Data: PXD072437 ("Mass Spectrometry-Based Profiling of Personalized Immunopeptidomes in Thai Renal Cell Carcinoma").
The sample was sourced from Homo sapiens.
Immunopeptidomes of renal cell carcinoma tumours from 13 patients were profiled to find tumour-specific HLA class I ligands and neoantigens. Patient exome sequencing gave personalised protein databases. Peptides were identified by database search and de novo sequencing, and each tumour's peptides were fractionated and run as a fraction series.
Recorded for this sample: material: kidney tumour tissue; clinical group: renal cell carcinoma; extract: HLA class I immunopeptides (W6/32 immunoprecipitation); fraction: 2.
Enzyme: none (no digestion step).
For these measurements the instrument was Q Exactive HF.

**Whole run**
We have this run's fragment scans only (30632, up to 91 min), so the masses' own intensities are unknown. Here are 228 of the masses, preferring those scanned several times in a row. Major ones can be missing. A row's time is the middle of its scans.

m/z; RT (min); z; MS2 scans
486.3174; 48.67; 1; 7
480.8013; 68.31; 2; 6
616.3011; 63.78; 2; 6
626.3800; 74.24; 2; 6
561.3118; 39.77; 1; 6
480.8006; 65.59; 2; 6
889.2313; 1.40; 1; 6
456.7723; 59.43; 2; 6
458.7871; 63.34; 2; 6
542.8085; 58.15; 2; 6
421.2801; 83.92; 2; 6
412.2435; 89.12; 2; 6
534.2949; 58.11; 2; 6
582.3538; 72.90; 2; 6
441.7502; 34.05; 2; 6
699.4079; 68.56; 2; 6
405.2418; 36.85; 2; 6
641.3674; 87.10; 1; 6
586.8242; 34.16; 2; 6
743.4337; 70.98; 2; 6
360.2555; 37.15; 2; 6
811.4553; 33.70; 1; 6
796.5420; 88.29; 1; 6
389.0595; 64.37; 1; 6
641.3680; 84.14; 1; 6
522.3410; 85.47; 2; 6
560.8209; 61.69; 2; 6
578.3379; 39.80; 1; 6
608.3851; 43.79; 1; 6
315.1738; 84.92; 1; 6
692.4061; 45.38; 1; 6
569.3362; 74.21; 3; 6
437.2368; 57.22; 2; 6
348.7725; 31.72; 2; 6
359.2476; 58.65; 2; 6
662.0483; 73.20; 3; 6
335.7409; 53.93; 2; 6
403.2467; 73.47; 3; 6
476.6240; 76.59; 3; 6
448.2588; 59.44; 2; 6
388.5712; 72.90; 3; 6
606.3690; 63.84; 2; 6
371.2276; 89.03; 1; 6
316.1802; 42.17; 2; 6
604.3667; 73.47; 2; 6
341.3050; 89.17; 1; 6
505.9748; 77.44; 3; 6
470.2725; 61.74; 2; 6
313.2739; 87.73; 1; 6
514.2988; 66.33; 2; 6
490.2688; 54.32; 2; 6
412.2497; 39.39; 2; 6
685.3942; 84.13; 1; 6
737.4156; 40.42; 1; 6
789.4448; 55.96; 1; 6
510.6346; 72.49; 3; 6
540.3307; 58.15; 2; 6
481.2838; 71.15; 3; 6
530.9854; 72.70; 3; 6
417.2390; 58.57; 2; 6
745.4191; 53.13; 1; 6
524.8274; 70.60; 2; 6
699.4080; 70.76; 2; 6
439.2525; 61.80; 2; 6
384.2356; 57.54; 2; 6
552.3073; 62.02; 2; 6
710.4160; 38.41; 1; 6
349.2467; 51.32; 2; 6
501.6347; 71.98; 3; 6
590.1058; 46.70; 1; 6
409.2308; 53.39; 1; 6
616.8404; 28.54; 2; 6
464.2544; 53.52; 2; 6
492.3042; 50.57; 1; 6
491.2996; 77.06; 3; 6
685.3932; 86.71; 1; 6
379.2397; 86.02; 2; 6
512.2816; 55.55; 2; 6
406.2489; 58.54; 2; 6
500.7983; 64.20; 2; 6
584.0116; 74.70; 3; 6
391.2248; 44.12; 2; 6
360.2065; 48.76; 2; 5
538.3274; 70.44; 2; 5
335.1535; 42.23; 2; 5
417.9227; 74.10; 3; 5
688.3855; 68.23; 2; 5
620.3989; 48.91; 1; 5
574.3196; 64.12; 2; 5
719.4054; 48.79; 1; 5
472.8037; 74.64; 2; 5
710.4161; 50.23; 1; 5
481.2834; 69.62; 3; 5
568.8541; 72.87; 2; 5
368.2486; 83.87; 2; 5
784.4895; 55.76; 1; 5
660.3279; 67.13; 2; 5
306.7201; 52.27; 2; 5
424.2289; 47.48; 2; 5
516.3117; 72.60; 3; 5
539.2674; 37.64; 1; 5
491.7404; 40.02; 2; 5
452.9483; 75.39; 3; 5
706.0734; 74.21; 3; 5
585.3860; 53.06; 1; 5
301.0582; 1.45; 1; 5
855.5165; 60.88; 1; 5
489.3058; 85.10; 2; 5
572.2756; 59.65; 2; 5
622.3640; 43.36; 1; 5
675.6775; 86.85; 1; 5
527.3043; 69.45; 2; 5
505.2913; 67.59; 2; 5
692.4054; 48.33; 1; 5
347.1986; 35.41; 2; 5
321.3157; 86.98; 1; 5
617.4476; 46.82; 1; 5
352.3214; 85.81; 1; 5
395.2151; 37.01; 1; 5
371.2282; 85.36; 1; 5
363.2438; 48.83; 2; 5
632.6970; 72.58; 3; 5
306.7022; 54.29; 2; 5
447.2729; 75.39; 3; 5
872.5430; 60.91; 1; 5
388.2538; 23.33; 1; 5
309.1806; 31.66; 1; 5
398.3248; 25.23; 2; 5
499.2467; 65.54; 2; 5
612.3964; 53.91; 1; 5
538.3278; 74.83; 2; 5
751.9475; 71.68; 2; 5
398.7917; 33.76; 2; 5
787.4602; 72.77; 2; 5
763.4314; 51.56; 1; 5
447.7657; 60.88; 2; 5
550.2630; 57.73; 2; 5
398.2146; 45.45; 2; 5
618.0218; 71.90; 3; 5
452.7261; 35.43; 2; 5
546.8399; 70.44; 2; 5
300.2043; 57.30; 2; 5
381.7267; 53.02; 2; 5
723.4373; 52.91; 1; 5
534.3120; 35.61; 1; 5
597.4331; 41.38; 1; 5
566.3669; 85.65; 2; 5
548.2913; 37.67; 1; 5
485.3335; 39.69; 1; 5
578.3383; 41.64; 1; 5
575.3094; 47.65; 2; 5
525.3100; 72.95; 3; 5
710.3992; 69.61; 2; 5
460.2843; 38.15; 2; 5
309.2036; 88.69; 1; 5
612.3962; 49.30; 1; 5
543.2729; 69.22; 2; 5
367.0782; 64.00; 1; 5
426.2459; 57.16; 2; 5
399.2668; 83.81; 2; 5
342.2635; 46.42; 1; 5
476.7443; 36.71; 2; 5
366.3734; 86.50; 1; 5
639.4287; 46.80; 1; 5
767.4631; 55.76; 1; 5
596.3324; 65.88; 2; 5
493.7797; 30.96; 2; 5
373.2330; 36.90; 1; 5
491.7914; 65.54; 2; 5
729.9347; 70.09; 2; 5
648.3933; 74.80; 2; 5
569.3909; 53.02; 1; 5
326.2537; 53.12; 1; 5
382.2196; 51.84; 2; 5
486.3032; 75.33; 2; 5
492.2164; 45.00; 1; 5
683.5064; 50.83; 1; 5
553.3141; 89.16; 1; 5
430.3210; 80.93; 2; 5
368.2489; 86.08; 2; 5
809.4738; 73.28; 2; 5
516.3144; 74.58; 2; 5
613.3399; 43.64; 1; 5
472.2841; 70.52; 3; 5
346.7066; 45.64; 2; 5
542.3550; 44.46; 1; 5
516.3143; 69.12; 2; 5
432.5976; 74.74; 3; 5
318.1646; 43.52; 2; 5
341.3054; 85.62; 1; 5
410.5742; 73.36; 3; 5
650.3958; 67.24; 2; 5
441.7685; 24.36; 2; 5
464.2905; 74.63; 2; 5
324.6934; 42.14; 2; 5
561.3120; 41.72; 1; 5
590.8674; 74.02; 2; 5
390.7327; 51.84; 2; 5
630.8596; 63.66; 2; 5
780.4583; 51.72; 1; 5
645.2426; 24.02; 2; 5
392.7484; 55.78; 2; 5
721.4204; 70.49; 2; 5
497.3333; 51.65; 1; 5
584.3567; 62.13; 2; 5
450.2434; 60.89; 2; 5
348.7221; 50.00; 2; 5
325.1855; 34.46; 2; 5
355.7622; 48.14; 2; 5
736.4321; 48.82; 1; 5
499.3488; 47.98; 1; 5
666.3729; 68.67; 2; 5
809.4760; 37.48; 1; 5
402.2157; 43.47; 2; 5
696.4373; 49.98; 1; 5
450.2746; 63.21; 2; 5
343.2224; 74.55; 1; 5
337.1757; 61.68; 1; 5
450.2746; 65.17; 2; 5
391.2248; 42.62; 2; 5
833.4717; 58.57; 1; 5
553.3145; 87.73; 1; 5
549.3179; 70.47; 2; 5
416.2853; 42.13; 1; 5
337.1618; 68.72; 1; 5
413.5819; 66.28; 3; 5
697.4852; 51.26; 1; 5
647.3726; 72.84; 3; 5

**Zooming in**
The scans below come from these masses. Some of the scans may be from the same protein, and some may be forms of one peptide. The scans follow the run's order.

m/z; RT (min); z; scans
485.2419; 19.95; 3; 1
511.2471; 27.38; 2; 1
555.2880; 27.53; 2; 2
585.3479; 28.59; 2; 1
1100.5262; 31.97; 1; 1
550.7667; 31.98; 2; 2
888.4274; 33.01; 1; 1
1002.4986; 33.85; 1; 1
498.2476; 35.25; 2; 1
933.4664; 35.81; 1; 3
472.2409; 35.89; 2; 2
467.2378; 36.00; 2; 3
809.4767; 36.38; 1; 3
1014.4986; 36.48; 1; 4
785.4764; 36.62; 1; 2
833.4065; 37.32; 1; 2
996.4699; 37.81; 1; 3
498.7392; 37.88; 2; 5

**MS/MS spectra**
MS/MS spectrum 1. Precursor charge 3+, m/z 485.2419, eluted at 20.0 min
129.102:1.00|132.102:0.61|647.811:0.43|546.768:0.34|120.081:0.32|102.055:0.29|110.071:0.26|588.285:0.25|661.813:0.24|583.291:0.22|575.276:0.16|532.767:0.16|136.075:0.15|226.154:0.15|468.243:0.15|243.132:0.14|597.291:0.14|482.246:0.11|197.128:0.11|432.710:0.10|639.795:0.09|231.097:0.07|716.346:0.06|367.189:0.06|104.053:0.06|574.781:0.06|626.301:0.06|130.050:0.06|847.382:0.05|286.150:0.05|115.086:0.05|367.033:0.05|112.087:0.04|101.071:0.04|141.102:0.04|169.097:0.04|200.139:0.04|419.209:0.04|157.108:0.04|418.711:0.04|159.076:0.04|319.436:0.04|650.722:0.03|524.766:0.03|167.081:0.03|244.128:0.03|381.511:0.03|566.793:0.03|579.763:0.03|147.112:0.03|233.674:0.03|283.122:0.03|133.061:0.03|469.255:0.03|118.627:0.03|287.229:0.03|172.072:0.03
What each peak is:
132.102 → y1 +L
286.150 → b2 +RE
367.189 → b5 2+ +YRQ
432.710 → b6 2+ +M
482.246 → b7 2+ +V
546.768 → b8 2+ +E
597.291 → b9 2+ +T
661.813 → b10 2+ +E
243.132 → y2-H2O
588.285 → b4-NH3
716.346 → b5-NH3
847.382 → b6-NH3
101.071 → imm Q
102.055 → imm E
104.053 → imm M
112.087 → imm R-NH3
136.075 → imm Y
Suggested sequence: REYRQMVETEL
Chance of being right: 99%
Source protein: 14-3-3 protein epsilon (YWHAE, P62258)

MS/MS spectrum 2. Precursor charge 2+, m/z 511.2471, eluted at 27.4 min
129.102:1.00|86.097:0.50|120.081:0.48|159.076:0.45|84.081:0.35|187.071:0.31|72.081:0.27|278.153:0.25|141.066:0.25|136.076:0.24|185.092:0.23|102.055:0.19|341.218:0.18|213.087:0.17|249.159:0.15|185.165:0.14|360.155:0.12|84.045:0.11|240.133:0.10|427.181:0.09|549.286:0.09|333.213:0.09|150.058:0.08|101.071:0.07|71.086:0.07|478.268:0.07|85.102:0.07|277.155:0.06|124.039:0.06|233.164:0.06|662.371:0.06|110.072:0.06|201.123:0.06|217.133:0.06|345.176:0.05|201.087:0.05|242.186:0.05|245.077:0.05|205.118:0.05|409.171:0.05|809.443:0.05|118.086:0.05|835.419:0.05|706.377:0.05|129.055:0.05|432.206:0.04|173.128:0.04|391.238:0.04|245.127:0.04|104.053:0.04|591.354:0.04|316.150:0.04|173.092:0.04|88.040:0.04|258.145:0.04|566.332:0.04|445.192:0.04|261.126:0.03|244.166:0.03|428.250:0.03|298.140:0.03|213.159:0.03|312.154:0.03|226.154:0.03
What each peak is:
150.058 → y1 +M
278.153 → y2 +K
391.238 → y3 +I
478.268 → y4 +S
591.354 → y5 +L
706.377 → y6 +D
835.419 → y7 +E
187.071 → b2 +GE
261.126 → y2-NH3
345.176 → y6-NH3 2+
159.076 → a2
298.140 → internal-DLS-H2O
316.150 → internal-DLS
445.192 → internal-EDLS
84.045 → imm E-H2O
84.081 → imm K-NH3
86.097 → imm L/I
88.040 → imm D
102.055 → imm E
104.053 → imm M
Suggested sequence: GEEDLSIKM
Chance of being right: 99%
Source protein: [Pyruvate dehydrogenase (acetyl-transferring)] kinase isozyme 2, mitochondrial (PDK2, Q15119)

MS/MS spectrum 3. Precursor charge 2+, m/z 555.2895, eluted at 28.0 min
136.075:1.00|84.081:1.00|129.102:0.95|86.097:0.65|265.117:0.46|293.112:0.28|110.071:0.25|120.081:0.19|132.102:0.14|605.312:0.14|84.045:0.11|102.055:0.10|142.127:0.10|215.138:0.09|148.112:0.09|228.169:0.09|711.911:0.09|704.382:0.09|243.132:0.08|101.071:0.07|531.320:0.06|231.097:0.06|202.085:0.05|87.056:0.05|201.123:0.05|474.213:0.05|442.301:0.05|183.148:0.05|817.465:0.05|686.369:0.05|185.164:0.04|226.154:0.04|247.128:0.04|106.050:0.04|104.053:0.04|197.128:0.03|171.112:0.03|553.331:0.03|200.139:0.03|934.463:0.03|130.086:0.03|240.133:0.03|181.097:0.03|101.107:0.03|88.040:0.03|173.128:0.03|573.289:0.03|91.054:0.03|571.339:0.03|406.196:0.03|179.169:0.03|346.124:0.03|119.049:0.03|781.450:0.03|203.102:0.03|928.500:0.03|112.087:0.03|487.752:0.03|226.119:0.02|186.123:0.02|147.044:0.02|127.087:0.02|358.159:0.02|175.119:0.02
What each peak is:
132.102 → y1 +L
247.128 → y2 +D
605.312 → y5 +KTE
704.382 → y6 +V
817.465 → y7 +I
293.112 → b2 +YE
406.196 → b3 +I
358.159 → y3-H2O
686.369 → y6-H2O
928.500 → y8-H2O
265.117 → a2
346.124 → internal-TED
442.301 → internal-IVKT
84.045 → imm E-H2O
84.081 → imm K-NH3
86.097 → imm L/I
88.040 → imm D
101.107 → imm K
102.055 → imm E
136.075 → imm Y
Suggested sequence: YEIVKTEDL
Chance of being right: 99%
Source protein: Myotubularin-related protein 12 (MTMR12, Q9C0I1)

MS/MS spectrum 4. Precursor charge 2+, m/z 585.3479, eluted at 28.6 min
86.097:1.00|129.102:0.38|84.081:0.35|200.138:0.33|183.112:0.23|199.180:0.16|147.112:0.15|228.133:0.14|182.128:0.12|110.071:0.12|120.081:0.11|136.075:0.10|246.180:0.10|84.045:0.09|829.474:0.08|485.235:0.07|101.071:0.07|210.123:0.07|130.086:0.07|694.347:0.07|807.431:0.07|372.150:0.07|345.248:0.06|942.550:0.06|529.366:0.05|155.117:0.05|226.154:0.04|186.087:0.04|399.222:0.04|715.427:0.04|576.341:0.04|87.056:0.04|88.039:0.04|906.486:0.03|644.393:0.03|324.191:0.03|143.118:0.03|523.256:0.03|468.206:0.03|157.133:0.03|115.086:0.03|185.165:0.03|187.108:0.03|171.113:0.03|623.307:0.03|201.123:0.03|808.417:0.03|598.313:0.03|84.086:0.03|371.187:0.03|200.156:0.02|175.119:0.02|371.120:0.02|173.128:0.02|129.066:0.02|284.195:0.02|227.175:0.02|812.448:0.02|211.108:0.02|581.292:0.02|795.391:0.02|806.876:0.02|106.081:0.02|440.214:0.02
What each peak is:
147.112 → y1 +K
246.180 → y2 +V
345.248 → y3 +V
529.366 → y5 +AI
644.393 → y6 +D
715.427 → y7 +A
829.474 → y8 +N
942.550 → y9 +L
228.133 → b2 +QV
129.102 → y1-H2O
130.086 → y1-NH3
812.448 → y8-NH3
210.123 → b2-H2O
211.108 → b2-NH3
324.191 → b3-NH3
623.307 → b6-H2O
694.347 → b7-H2O
807.431 → b8-H2O
808.417 → b8-NH3
101.071 → a1
200.138 → a2
576.341 → p-H2O 2+
186.087 → internal-NA
284.195 → internal-AIV
372.150 → internal-NADA
399.222 → internal-DAIV
84.045 → imm Q-NH3
84.081 → imm K-NH3
86.097 → imm L/I
87.056 → imm N
88.039 → imm D
Suggested sequence: QVLNADAIVVK
Chance of being right: 99%
Source protein: Staphylococcal nuclease domain-containing protein 1 (SND1, Q7KZF4)

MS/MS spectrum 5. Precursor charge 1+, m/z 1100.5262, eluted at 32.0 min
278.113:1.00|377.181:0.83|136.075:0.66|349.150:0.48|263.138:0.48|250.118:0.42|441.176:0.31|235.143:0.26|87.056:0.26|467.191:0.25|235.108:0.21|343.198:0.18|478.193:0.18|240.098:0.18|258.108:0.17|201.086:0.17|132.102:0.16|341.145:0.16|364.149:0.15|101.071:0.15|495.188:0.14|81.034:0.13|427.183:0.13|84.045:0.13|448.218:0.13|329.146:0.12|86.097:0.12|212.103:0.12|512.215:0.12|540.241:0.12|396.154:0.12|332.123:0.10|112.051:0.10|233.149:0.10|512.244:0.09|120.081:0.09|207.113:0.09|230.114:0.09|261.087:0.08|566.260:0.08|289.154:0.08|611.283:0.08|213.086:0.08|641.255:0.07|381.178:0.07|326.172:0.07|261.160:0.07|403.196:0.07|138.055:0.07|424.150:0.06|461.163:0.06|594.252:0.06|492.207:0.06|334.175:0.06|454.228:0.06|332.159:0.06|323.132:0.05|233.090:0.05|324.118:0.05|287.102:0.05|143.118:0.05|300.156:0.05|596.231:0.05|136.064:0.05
What each peak is:
132.102 → y1 +L
233.149 → y2 +T
263.138 → b2 +VY
377.181 → b3 +N
540.241 → b4 +Y
611.283 → b5 +A
343.198 → y3-H2O
594.252 → b5-NH3
235.143 → a2
329.146 → internal-AEQ
349.150 → internal-NYA
364.149 → internal-YAE
441.176 → internal-YNY
478.193 → internal-NYAE
492.207 → internal-YAEQ
512.215 → internal-YNYA
84.045 → imm E-H2O
86.097 → imm L/I
87.056 → imm N
101.071 → imm Q
136.075 → imm Y
Suggested sequence: VYNYAEQTL
Chance of being right: 98%
Source protein: RNA-binding protein 4 (RBM4, Q9BWF3)

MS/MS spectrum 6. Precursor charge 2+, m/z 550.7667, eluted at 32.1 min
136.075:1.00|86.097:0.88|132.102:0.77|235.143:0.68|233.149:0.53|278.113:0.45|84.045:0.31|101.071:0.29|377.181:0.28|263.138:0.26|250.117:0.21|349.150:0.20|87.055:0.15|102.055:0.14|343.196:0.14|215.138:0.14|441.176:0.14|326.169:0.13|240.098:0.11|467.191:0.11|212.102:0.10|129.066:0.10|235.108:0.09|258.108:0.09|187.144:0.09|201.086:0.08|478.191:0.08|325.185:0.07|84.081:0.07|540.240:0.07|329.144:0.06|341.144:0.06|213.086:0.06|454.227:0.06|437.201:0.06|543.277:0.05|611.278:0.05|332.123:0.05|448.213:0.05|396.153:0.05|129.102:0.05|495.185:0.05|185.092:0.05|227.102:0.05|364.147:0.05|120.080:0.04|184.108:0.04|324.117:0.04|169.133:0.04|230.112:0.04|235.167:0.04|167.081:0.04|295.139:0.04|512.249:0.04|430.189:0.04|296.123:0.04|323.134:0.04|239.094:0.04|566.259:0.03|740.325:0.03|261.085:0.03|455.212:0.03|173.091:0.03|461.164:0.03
The same neutral mass as scan 5, in a different charge state and at about the same time. The peaks in common include scan 5's b2, b3, b4, b5, y1 and y2.
What each peak is:
132.102 → y1 +L
233.149 → y2 +T
263.138 → b2 +VY
377.181 → b3 +N
540.240 → b4 +Y
611.278 → b5 +A
740.325 → b6 +E
215.138 → y2-H2O
343.196 → y3-H2O
543.277 → y5-H2O
235.143 → a2
512.249 → a4
173.091 → internal-AE-CO
201.086 → internal-AE
212.102 → internal-QT-H2O
230.112 → internal-QT
235.108 → internal-YA
240.098 → internal-EQ-H2O
250.117 → internal-YN-CO
258.108 → internal-EQ
278.113 → internal-YN
329.144 → internal-AEQ
349.150 → internal-NYA
364.147 → internal-YAE
430.189 → internal-AEQT
441.176 → internal-YNY
478.191 → internal-NYAE
84.045 → imm E-H2O
86.097 → imm L/I
87.055 → imm N
101.071 → imm Q
102.055 → imm E
136.075 → imm Y
Suggested sequence: VYNYAEQTL
Chance of being right: 99%
Source protein: RNA-binding protein 4 (RBM4, Q9BWF3)

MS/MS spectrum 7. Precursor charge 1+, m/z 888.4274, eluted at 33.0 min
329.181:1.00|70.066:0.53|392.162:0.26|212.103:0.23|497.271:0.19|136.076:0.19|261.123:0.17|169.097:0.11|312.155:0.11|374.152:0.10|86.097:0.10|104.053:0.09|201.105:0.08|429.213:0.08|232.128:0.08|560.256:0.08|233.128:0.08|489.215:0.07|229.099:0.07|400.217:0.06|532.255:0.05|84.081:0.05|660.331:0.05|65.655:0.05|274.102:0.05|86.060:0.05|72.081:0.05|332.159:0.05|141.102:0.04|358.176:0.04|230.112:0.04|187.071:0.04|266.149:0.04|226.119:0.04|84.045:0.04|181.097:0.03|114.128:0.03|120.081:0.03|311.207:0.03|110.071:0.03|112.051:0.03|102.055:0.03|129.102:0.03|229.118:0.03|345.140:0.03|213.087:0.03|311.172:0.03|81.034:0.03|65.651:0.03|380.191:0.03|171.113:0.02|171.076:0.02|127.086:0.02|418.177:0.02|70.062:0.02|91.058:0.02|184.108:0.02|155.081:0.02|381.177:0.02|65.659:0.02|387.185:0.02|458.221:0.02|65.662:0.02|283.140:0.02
What each peak is:
232.128 → y2 +NV
329.181 → y3 +P
400.217 → y4 +A
497.271 → y5 +P
660.331 → y6 +Y
229.099 → b2 +MP
392.162 → b3 +Y
489.215 → b4 +P
560.256 → b5 +A
311.172 → y3-H2O
201.105 → a2
532.255 → a5
141.102 → internal-PA-CO
169.097 → internal-PA
184.108 → internal-PN-CO
212.103 → internal-PN
233.128 → internal-PY-CO
261.123 → internal-PY
266.149 → internal-PAP
283.140 → internal-APN
332.159 → internal-YPA
358.176 → internal-PYP
380.191 → internal-PAPN
429.213 → internal-PYPA
70.066 → imm P
72.081 → imm V
104.053 → imm M
136.076 → imm Y
Suggested sequence: MPYPAPNV
Chance of being right: 99%
Source protein: Protein numb homolog (NUMB, P49757)

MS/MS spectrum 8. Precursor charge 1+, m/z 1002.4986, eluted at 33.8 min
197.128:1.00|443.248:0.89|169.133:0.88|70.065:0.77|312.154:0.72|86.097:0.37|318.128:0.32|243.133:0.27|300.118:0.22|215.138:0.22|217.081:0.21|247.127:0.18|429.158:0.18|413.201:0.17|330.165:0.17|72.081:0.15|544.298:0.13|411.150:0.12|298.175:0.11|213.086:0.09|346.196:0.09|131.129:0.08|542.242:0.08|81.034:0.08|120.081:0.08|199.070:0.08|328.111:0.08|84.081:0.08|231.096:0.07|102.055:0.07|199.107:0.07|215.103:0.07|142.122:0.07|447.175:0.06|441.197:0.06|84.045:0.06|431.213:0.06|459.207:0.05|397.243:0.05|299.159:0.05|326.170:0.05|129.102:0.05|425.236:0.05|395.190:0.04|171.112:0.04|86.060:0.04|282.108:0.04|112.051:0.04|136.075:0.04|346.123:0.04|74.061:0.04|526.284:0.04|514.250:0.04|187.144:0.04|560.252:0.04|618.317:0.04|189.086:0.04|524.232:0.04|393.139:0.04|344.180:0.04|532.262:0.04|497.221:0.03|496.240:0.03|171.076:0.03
What each peak is:
247.127 → y2 +DL
346.196 → y3 +V
443.248 → y4 +P
544.298 → y5 +T
243.133 → b2 +IE
330.165 → b3 +S
459.207 → b4 +E
560.252 → b5 +T
425.236 → y4-H2O
526.284 → y5-H2O
441.197 → b4-H2O
542.242 → b5-H2O
215.138 → a2
431.213 → a4
532.262 → a5
298.175 → internal-TPV
300.118 → internal-SET-H2O
312.154 → internal-PVD
318.128 → internal-SET
328.111 → internal-ESE-H2O
346.123 → internal-ESE
413.201 → internal-TPVD
70.065 → imm P
72.081 → imm V
74.061 → imm T
84.045 → imm E-H2O
86.097 → imm L/I
102.055 → imm E
Suggested sequence: IESETPVDL
Chance of being right: 99%
Source protein: AF4/FMR2 family member 4 (AFF4, Q9UHB7)

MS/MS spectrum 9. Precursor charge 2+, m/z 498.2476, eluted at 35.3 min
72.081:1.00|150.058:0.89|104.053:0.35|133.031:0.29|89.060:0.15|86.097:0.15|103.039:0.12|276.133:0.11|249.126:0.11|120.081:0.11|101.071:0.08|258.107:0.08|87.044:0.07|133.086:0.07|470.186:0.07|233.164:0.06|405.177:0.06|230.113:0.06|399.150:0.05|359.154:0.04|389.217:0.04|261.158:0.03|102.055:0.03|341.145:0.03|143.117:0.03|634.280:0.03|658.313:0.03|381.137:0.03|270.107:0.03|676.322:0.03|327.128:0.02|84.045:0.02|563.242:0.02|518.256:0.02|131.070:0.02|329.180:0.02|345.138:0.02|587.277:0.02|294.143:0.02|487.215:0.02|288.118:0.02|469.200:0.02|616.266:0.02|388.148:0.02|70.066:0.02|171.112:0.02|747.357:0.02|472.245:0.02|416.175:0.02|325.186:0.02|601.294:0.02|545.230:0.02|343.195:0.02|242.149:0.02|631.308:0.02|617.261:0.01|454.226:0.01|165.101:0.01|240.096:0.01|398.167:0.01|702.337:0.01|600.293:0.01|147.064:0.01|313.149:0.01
What each peak is: none
Suggested sequence: unidentified

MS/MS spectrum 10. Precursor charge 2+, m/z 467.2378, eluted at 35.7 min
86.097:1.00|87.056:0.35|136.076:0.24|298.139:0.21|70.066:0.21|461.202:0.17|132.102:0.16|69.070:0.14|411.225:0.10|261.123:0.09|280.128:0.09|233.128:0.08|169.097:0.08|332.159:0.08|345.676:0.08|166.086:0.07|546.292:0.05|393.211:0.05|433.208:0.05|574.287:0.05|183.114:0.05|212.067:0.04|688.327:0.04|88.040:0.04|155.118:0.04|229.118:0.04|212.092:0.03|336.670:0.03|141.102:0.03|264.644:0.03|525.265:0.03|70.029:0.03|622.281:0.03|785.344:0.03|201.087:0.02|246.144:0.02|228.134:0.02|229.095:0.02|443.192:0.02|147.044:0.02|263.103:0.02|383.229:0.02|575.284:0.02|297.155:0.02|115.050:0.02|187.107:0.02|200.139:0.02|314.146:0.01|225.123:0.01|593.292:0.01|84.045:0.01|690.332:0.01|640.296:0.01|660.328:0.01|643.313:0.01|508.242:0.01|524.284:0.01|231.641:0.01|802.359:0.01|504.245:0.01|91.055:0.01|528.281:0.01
What each peak is:
132.102 → y1 +I
246.144 → y2 +N
261.123 → b2 +YP
332.159 → b3 +A
461.202 → b4 +E
574.287 → b5 +L
688.327 → b6 +N
802.359 → b7 +N
228.134 → y2-H2O
229.118 → y2-NH3
314.146 → b3-H2O
443.192 → b4-H2O
785.344 → b7-NH3
233.128 → a2
433.208 → a4
546.292 → a5
141.102 → internal-PA-CO
169.097 → internal-PA
201.087 → internal-AE
229.095 → internal-NN
280.128 → internal-PAE-H2O
298.139 → internal-PAE
411.225 → internal-PAEL
525.265 → internal-PAELN
70.066 → imm P
84.045 → imm E-H2O
86.097 → imm L/I
87.056 → imm N
136.076 → imm Y
Suggested sequence: YPAELNNI
Chance of being right: 99%
Source protein: Aryl hydrocarbon receptor (AHR, P35869)

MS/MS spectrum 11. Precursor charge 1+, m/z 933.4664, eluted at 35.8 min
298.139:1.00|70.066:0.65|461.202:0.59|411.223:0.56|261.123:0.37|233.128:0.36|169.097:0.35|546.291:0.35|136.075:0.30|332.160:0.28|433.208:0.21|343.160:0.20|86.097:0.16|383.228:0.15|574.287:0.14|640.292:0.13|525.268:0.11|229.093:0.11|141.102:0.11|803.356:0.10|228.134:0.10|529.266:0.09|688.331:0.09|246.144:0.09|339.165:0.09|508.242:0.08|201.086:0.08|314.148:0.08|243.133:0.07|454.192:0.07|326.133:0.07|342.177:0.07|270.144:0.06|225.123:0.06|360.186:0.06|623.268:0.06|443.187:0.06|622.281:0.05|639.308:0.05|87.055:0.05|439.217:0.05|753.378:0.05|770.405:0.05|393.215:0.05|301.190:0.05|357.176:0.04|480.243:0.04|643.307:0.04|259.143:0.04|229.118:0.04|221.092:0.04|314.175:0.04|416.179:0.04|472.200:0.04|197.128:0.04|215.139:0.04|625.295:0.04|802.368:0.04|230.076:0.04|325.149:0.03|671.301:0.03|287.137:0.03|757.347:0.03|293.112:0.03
Same neutral mass as scan 10, at another charge and at about the same time. The peaks in common include that scan's b2, b3, b4, b5, b6, b7 and y2.
What each peak is:
246.144 → y2 +NI
360.186 → y3 +N
770.405 → y7
261.123 → b2 +YP
332.160 → b3 +A
461.202 → b4 +E
574.287 → b5 +L
688.331 → b6 +N
802.368 → b7 +N
228.134 → y2-H2O
342.177 → y3-H2O
753.378 → y7-NH3
443.187 → b4-H2O
671.301 → b6-NH3
233.128 → a2
433.208 → a4
546.291 → a5
298.139 → internal-PAE
339.165 → internal-ELN-H2O
357.176 → internal-ELN
411.223 → internal-PAEL
525.268 → internal-PAELN
639.308 → internal-PAELNN
70.066 → imm P
86.097 → imm L/I
87.055 → imm N
136.075 → imm Y
Suggested sequence: YPAELNNI
Chance of being right: 99%
Source protein: Aryl hydrocarbon receptor (AHR, P35869)

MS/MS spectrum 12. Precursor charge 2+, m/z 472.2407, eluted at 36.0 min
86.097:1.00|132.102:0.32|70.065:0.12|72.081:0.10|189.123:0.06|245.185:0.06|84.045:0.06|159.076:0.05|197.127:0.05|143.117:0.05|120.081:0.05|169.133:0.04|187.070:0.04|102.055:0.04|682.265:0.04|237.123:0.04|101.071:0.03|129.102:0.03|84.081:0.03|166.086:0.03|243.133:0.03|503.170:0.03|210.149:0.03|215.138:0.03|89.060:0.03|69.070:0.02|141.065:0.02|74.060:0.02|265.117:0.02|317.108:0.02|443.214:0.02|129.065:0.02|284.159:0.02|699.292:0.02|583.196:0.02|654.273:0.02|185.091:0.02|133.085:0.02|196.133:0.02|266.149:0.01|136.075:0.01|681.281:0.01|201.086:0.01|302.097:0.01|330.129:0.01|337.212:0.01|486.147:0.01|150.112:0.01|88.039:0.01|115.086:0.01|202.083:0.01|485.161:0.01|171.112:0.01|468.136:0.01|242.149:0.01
What each peak is:
132.102 → y1 +L
245.185 → y2 +I
187.070 → b2 +GE
302.097 → b3 +D
503.170 → b5 +NS
699.292 → b7 +PV
485.161 → b5-H2O
486.147 → b5-NH3
583.196 → b6-NH3
681.281 → b7-H2O
682.265 → b7-NH3
159.076 → a2
169.133 → internal-PV-CO
185.091 → internal-SP
197.127 → internal-PV
202.083 → internal-NS
266.149 → internal-SPV-H2O
284.159 → internal-SPV
317.108 → internal-DNS
70.065 → imm P
72.081 → imm V
84.045 → imm E-H2O
86.097 → imm L/I
88.039 → imm D
102.055 → imm E
Suggested sequence: GEDNSPVIL
Chance of being right: 99%
Source protein: DNA polymerase iota (POLI, Q9UNA4)

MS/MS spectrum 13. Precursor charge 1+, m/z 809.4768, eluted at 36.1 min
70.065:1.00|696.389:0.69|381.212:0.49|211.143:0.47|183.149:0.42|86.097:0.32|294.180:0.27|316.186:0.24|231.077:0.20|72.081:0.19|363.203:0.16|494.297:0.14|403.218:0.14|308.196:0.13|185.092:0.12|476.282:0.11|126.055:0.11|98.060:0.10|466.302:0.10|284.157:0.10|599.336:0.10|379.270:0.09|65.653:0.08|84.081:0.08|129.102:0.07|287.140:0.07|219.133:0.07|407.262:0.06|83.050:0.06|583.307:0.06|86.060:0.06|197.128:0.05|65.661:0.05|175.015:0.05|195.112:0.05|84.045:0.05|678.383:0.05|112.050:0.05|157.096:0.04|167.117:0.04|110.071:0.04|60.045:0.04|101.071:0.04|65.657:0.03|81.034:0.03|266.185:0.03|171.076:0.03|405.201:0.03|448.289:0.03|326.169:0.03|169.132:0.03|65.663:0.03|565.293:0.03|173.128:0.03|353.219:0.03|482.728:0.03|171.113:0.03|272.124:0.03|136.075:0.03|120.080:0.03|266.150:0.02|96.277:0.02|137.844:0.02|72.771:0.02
What each peak is:
219.133 → y2 +SI
316.186 → y3 +P
403.218 → y4 +S
599.336 → y6 +PV
696.389 → y7 +P
211.143 → b2 +IP
308.196 → b3 +P
407.262 → b4 +V
494.297 → b5 +S
678.383 → b7 +PS
476.282 → b5-H2O
183.149 → a2
379.270 → a4
466.302 → a5
157.096 → internal-SP-CO
167.117 → internal-PP-CO
169.132 → internal-PV-CO
185.092 → internal-SP
195.112 → internal-PP
197.128 → internal-PV
266.150 → internal-PVS-H2O
272.124 → internal-SPS
284.157 → internal-PVS
294.180 → internal-PPV
381.212 → internal-PPVS
565.293 → internal-PPVSPS
60.045 → imm S
70.065 → imm P
72.081 → imm V
86.097 → imm L/I
Suggested sequence: IPPVSPSI
Chance of being right: 75%
Not ruled out: IPPVSTPV (20%)
Source protein: Arrestin domain-containing protein 3 (ARRDC3, Q96B67), if the peptide is right

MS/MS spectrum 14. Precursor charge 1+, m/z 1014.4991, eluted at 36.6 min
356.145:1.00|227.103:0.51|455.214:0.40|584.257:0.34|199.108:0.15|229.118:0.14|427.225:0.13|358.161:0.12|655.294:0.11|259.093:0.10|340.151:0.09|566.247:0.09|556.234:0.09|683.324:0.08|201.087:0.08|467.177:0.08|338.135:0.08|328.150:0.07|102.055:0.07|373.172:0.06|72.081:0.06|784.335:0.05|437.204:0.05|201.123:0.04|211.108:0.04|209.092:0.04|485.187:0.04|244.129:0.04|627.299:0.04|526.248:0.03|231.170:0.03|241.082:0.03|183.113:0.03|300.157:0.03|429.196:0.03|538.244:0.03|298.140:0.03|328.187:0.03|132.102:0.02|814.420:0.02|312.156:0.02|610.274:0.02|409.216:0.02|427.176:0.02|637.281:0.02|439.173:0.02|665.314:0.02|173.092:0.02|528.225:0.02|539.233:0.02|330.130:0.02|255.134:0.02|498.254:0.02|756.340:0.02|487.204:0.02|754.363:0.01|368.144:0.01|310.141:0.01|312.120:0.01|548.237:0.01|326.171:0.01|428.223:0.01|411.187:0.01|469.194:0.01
What each peak is:
132.102 → y1 +L
231.170 → y2 +V
814.420 → y7
201.087 → b2 +AE
298.140 → b3 +P
655.294 → b6 +EEV
784.335 → b7 +E
637.281 → b6-H2O
173.092 → a2
627.299 → a6
756.340 → a7
72.081 → imm V
102.055 → imm E
Suggested sequence: AEPEEVEVL
Chance of being right: 90%
Not ruled out: EEPVEEAVI (10%)

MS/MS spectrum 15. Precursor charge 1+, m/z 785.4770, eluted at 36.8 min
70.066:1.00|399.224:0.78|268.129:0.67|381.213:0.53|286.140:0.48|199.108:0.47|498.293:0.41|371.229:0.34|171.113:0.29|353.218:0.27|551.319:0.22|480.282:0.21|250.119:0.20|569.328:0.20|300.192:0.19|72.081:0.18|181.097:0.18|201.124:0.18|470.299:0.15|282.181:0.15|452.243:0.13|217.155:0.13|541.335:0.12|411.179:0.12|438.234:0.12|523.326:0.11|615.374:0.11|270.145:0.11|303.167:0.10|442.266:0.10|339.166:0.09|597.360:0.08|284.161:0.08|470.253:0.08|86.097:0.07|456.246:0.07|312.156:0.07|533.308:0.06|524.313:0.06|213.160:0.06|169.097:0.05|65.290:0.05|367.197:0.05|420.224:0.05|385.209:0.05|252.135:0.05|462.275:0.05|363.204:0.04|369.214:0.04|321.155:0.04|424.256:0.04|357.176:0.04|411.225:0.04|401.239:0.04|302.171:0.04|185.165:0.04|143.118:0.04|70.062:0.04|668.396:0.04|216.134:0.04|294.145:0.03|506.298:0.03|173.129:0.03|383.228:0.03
What each peak is:
217.155 → y2 +VV
615.374 → y6
171.113 → b2 +VA
369.214 → b4 +PT
456.246 → b5 +S
569.328 → b6 +L
668.396 → b7 +V
597.360 → y6-H2O
438.234 → b5-H2O
551.319 → b6-H2O
143.118 → a2
541.335 → a6
252.135 → internal-APT-H2O
268.129 → internal-PTS-H2O
270.145 → internal-APT
282.181 → internal-SLV-H2O
284.161 → internal-TSL-H2O
286.140 → internal-PTS
300.192 → internal-SLV
302.171 → internal-TSL
357.176 → internal-APTS
399.224 → internal-PTSL
401.239 → internal-TSLV
498.293 → internal-PTSLV
70.066 → imm P
72.081 → imm V
86.097 → imm L/I
Suggested sequence: VAPTSLVV
Chance of being right: 90%
Source protein: Transmembrane protein 209 (TMEM209, Q96SK2)

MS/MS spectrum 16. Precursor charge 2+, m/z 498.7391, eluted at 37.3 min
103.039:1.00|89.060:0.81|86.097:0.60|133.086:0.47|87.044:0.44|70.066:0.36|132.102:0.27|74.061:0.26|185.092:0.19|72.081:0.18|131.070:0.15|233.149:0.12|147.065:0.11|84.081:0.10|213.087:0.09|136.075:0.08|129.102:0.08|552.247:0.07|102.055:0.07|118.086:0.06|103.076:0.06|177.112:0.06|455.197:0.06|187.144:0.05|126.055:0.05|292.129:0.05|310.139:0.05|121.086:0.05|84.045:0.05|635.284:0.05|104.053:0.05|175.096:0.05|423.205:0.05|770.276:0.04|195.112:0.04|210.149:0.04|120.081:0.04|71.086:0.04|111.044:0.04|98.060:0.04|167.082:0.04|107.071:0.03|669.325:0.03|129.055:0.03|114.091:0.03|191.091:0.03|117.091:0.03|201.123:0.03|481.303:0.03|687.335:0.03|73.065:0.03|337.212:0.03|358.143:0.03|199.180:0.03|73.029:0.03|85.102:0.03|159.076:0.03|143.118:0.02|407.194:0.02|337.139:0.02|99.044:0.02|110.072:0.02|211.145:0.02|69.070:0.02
What each peak is:
132.102 → y1 +I
233.149 → y2 +T
687.335 → y6
213.087 → b2 +DP
310.139 → b3 +P
407.194 → b4 +P
635.284 → b6 +PM
114.091 → y1-H2O
669.325 → y6-H2O
292.129 → b3-H2O
185.092 → a2
358.143 → internal-PME
423.205 → internal-PPPM
455.197 → internal-PPME
552.247 → internal-PPPME
70.066 → imm P
74.061 → imm T
84.045 → imm E-H2O
86.097 → imm L/I
102.055 → imm E
104.053 → imm M
Suggested sequence: DPPPPMETI
Chance of being right: 99%
Source protein: Importin subunit alpha-3 (KPNA4, O00629)

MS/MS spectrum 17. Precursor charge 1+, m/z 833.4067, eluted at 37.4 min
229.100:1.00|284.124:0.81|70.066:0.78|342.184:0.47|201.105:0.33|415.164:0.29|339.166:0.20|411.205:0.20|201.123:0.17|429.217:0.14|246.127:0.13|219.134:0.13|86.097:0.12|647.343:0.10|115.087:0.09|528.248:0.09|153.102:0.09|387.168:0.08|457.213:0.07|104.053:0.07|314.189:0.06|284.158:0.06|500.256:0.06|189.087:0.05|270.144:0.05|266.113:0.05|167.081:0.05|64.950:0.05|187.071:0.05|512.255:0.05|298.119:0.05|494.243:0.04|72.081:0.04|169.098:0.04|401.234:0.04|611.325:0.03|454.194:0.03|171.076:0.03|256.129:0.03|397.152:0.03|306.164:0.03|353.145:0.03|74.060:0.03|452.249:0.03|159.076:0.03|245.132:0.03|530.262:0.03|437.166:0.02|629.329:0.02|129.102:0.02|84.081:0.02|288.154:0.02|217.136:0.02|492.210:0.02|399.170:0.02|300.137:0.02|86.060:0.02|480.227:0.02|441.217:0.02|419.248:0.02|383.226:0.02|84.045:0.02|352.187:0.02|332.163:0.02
What each peak is:
219.134 → y2 +TV
306.164 → y3 +S
419.248 → y4 +L
647.343 → y6 +PM
187.071 → b2 +DA
284.124 → b3 +P
415.164 → b4 +M
528.248 → b5 +L
201.123 → y2-H2O
288.154 → y3-H2O
401.234 → y4-H2O
629.329 → y6-H2O
397.152 → b4-H2O
159.076 → a2
256.129 → a3
387.168 → a4
500.256 → a5
300.137 → internal-APM
332.163 → internal-MLS
342.184 → internal-PML
429.217 → internal-PMLS
530.262 → internal-PMLST
70.066 → imm P
72.081 → imm V
74.060 → imm T
86.097 → imm L/I
104.053 → imm M
Suggested sequence: DAPMLSTV
Chance of being right: 99%
Source protein: Bcl-2-associated transcription factor 1 (BCLAF1, Q9NYF8)

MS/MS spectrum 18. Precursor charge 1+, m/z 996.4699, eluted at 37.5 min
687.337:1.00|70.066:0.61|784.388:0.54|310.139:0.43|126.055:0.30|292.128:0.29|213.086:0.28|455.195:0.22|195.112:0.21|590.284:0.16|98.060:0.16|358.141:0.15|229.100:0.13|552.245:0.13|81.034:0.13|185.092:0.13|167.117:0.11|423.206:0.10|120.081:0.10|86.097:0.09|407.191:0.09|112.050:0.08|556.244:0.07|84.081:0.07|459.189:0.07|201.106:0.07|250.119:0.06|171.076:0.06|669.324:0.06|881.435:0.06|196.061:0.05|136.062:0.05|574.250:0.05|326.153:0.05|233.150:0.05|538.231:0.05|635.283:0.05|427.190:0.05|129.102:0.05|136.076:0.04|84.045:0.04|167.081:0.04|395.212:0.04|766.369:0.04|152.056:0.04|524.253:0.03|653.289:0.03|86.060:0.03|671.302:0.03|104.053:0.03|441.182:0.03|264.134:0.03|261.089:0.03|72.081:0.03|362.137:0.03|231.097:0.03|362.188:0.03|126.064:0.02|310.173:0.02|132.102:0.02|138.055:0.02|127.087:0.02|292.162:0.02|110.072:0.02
Same neutral mass as scan 16, at another charge and at about the same time. The peaks in common include scan 16's b2, b3, b4, b6, y1, y2 and y6.
What each peak is:
132.102 → y1 +I
233.150 → y2 +T
362.188 → y3 +E
590.284 → y5 +PM
687.337 → y6 +P
784.388 → y7 +P
881.435 → y8 +P
213.086 → b2 +DP
310.139 → b3 +P
407.191 → b4 +P
635.283 → b6 +PM
669.324 → y6-H2O
185.092 → a2
167.117 → internal-PP-CO
195.112 → internal-PP
201.106 → internal-PM-CO
229.100 → internal-PM
231.097 → internal-ET
261.089 → internal-ME
326.153 → internal-PPM
358.141 → internal-PME
362.137 → internal-MET
423.206 → internal-PPPM
455.195 → internal-PPME
459.189 → internal-PMET
552.245 → internal-PPPME
556.244 → internal-PPMET
70.066 → imm P
84.045 → imm E-H2O
86.097 → imm L/I
104.053 → imm M
Suggested sequence: DPPPPMETI
Chance of being right: 99%
Source protein: Importin subunit alpha-3 (KPNA4, O00629)

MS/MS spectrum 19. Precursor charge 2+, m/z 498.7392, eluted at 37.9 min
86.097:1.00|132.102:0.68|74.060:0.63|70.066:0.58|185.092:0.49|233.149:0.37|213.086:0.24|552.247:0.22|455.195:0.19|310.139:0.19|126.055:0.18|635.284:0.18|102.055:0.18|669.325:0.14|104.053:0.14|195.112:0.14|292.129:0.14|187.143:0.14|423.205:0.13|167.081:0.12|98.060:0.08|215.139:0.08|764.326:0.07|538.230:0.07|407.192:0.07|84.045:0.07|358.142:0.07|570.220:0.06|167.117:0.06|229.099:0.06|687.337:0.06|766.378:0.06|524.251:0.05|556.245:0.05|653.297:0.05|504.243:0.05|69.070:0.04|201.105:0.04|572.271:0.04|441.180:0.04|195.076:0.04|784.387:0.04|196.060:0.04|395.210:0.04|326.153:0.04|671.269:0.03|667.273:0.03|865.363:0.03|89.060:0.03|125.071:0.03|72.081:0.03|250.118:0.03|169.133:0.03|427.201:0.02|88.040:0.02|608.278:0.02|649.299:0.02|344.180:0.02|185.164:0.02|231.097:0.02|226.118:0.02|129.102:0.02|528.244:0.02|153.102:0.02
The same precursor as scan 16. Shared peaks include that scan's b2, b3, b4, b6, y1, y2 and y6.
What each peak is:
132.102 → y1 +I
233.149 → y2 +T
687.337 → y6
784.387 → y7 +P
213.086 → b2 +DP
310.139 → b3 +P
407.192 → b4 +P
504.243 → b5 +P
635.284 → b6 +M
764.326 → b7 +E
215.139 → y2-H2O
344.180 → y3-H2O
572.271 → y5-H2O
669.325 → y6-H2O
766.378 → y7-H2O
195.076 → b2-H2O
292.129 → b3-H2O
88.040 → a1
185.092 → a2
167.117 → internal-PP-CO
195.112 → internal-PP
201.105 → internal-PM-CO
229.099 → internal-PM
231.097 → internal-ET
326.153 → internal-PPM
358.142 → internal-PME
423.205 → internal-PPPM
455.195 → internal-PPME
552.247 → internal-PPPME
556.245 → internal-PPMET
649.299 → internal-PPPPME
653.297 → internal-PPPMET
70.066 → imm P
74.060 → imm T
84.045 → imm E-H2O
86.097 → imm L/I
102.055 → imm E
104.053 → imm M
Suggested sequence: DPPPPMETI
Chance of being right: 99%
Source protein: Importin subunit alpha-3 (KPNA4, O00629)

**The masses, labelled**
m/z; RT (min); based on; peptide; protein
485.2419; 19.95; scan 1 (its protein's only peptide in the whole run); REYRQMVETEL; YWHAE (rests on one peptide)
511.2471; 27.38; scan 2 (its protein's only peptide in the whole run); GEEDLSIKM; PDK2 (rests on one peptide)
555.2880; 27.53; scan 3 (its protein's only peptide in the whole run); YEIVKTEDL; MTMR12 (rests on one peptide)
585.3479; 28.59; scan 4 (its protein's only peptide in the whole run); QVLNADAIVVK; SND1 (rests on one peptide)
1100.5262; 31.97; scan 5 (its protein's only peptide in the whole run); VYNYAEQTL; RBM4 (rests on one peptide)
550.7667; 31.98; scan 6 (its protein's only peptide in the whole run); VYNYAEQTL; RBM4 (rests on one peptide)
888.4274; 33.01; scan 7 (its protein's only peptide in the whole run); MPYPAPNV; NUMB (rests on one peptide)
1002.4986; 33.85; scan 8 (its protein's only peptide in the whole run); IESETPVDL; AFF4 (rests on one peptide)
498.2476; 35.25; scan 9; unassigned; -
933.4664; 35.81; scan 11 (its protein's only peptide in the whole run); YPAELNNI; AHR (rests on one peptide)
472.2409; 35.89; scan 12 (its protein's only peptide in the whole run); GEDNSPVIL; POLI (rests on one peptide)
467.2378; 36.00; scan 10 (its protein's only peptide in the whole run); YPAELNNI; AHR (rests on one peptide)
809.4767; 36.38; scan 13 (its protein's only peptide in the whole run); IPPVSPSI (uncertain); ARRDC3, if the peptide is right (rests on one peptide)
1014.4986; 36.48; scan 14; AEPEEVEVL; -
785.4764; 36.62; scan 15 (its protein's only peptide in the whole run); VAPTSLVV; TMEM209 (rests on one peptide)
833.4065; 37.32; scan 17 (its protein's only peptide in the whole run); DAPMLSTV; BCLAF1 (rests on one peptide)
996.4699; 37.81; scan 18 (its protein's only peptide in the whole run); DPPPPMETI; KPNA4 (rests on one peptide)
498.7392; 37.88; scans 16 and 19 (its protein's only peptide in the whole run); DPPPPMETI; KPNA4 (rests on one peptide)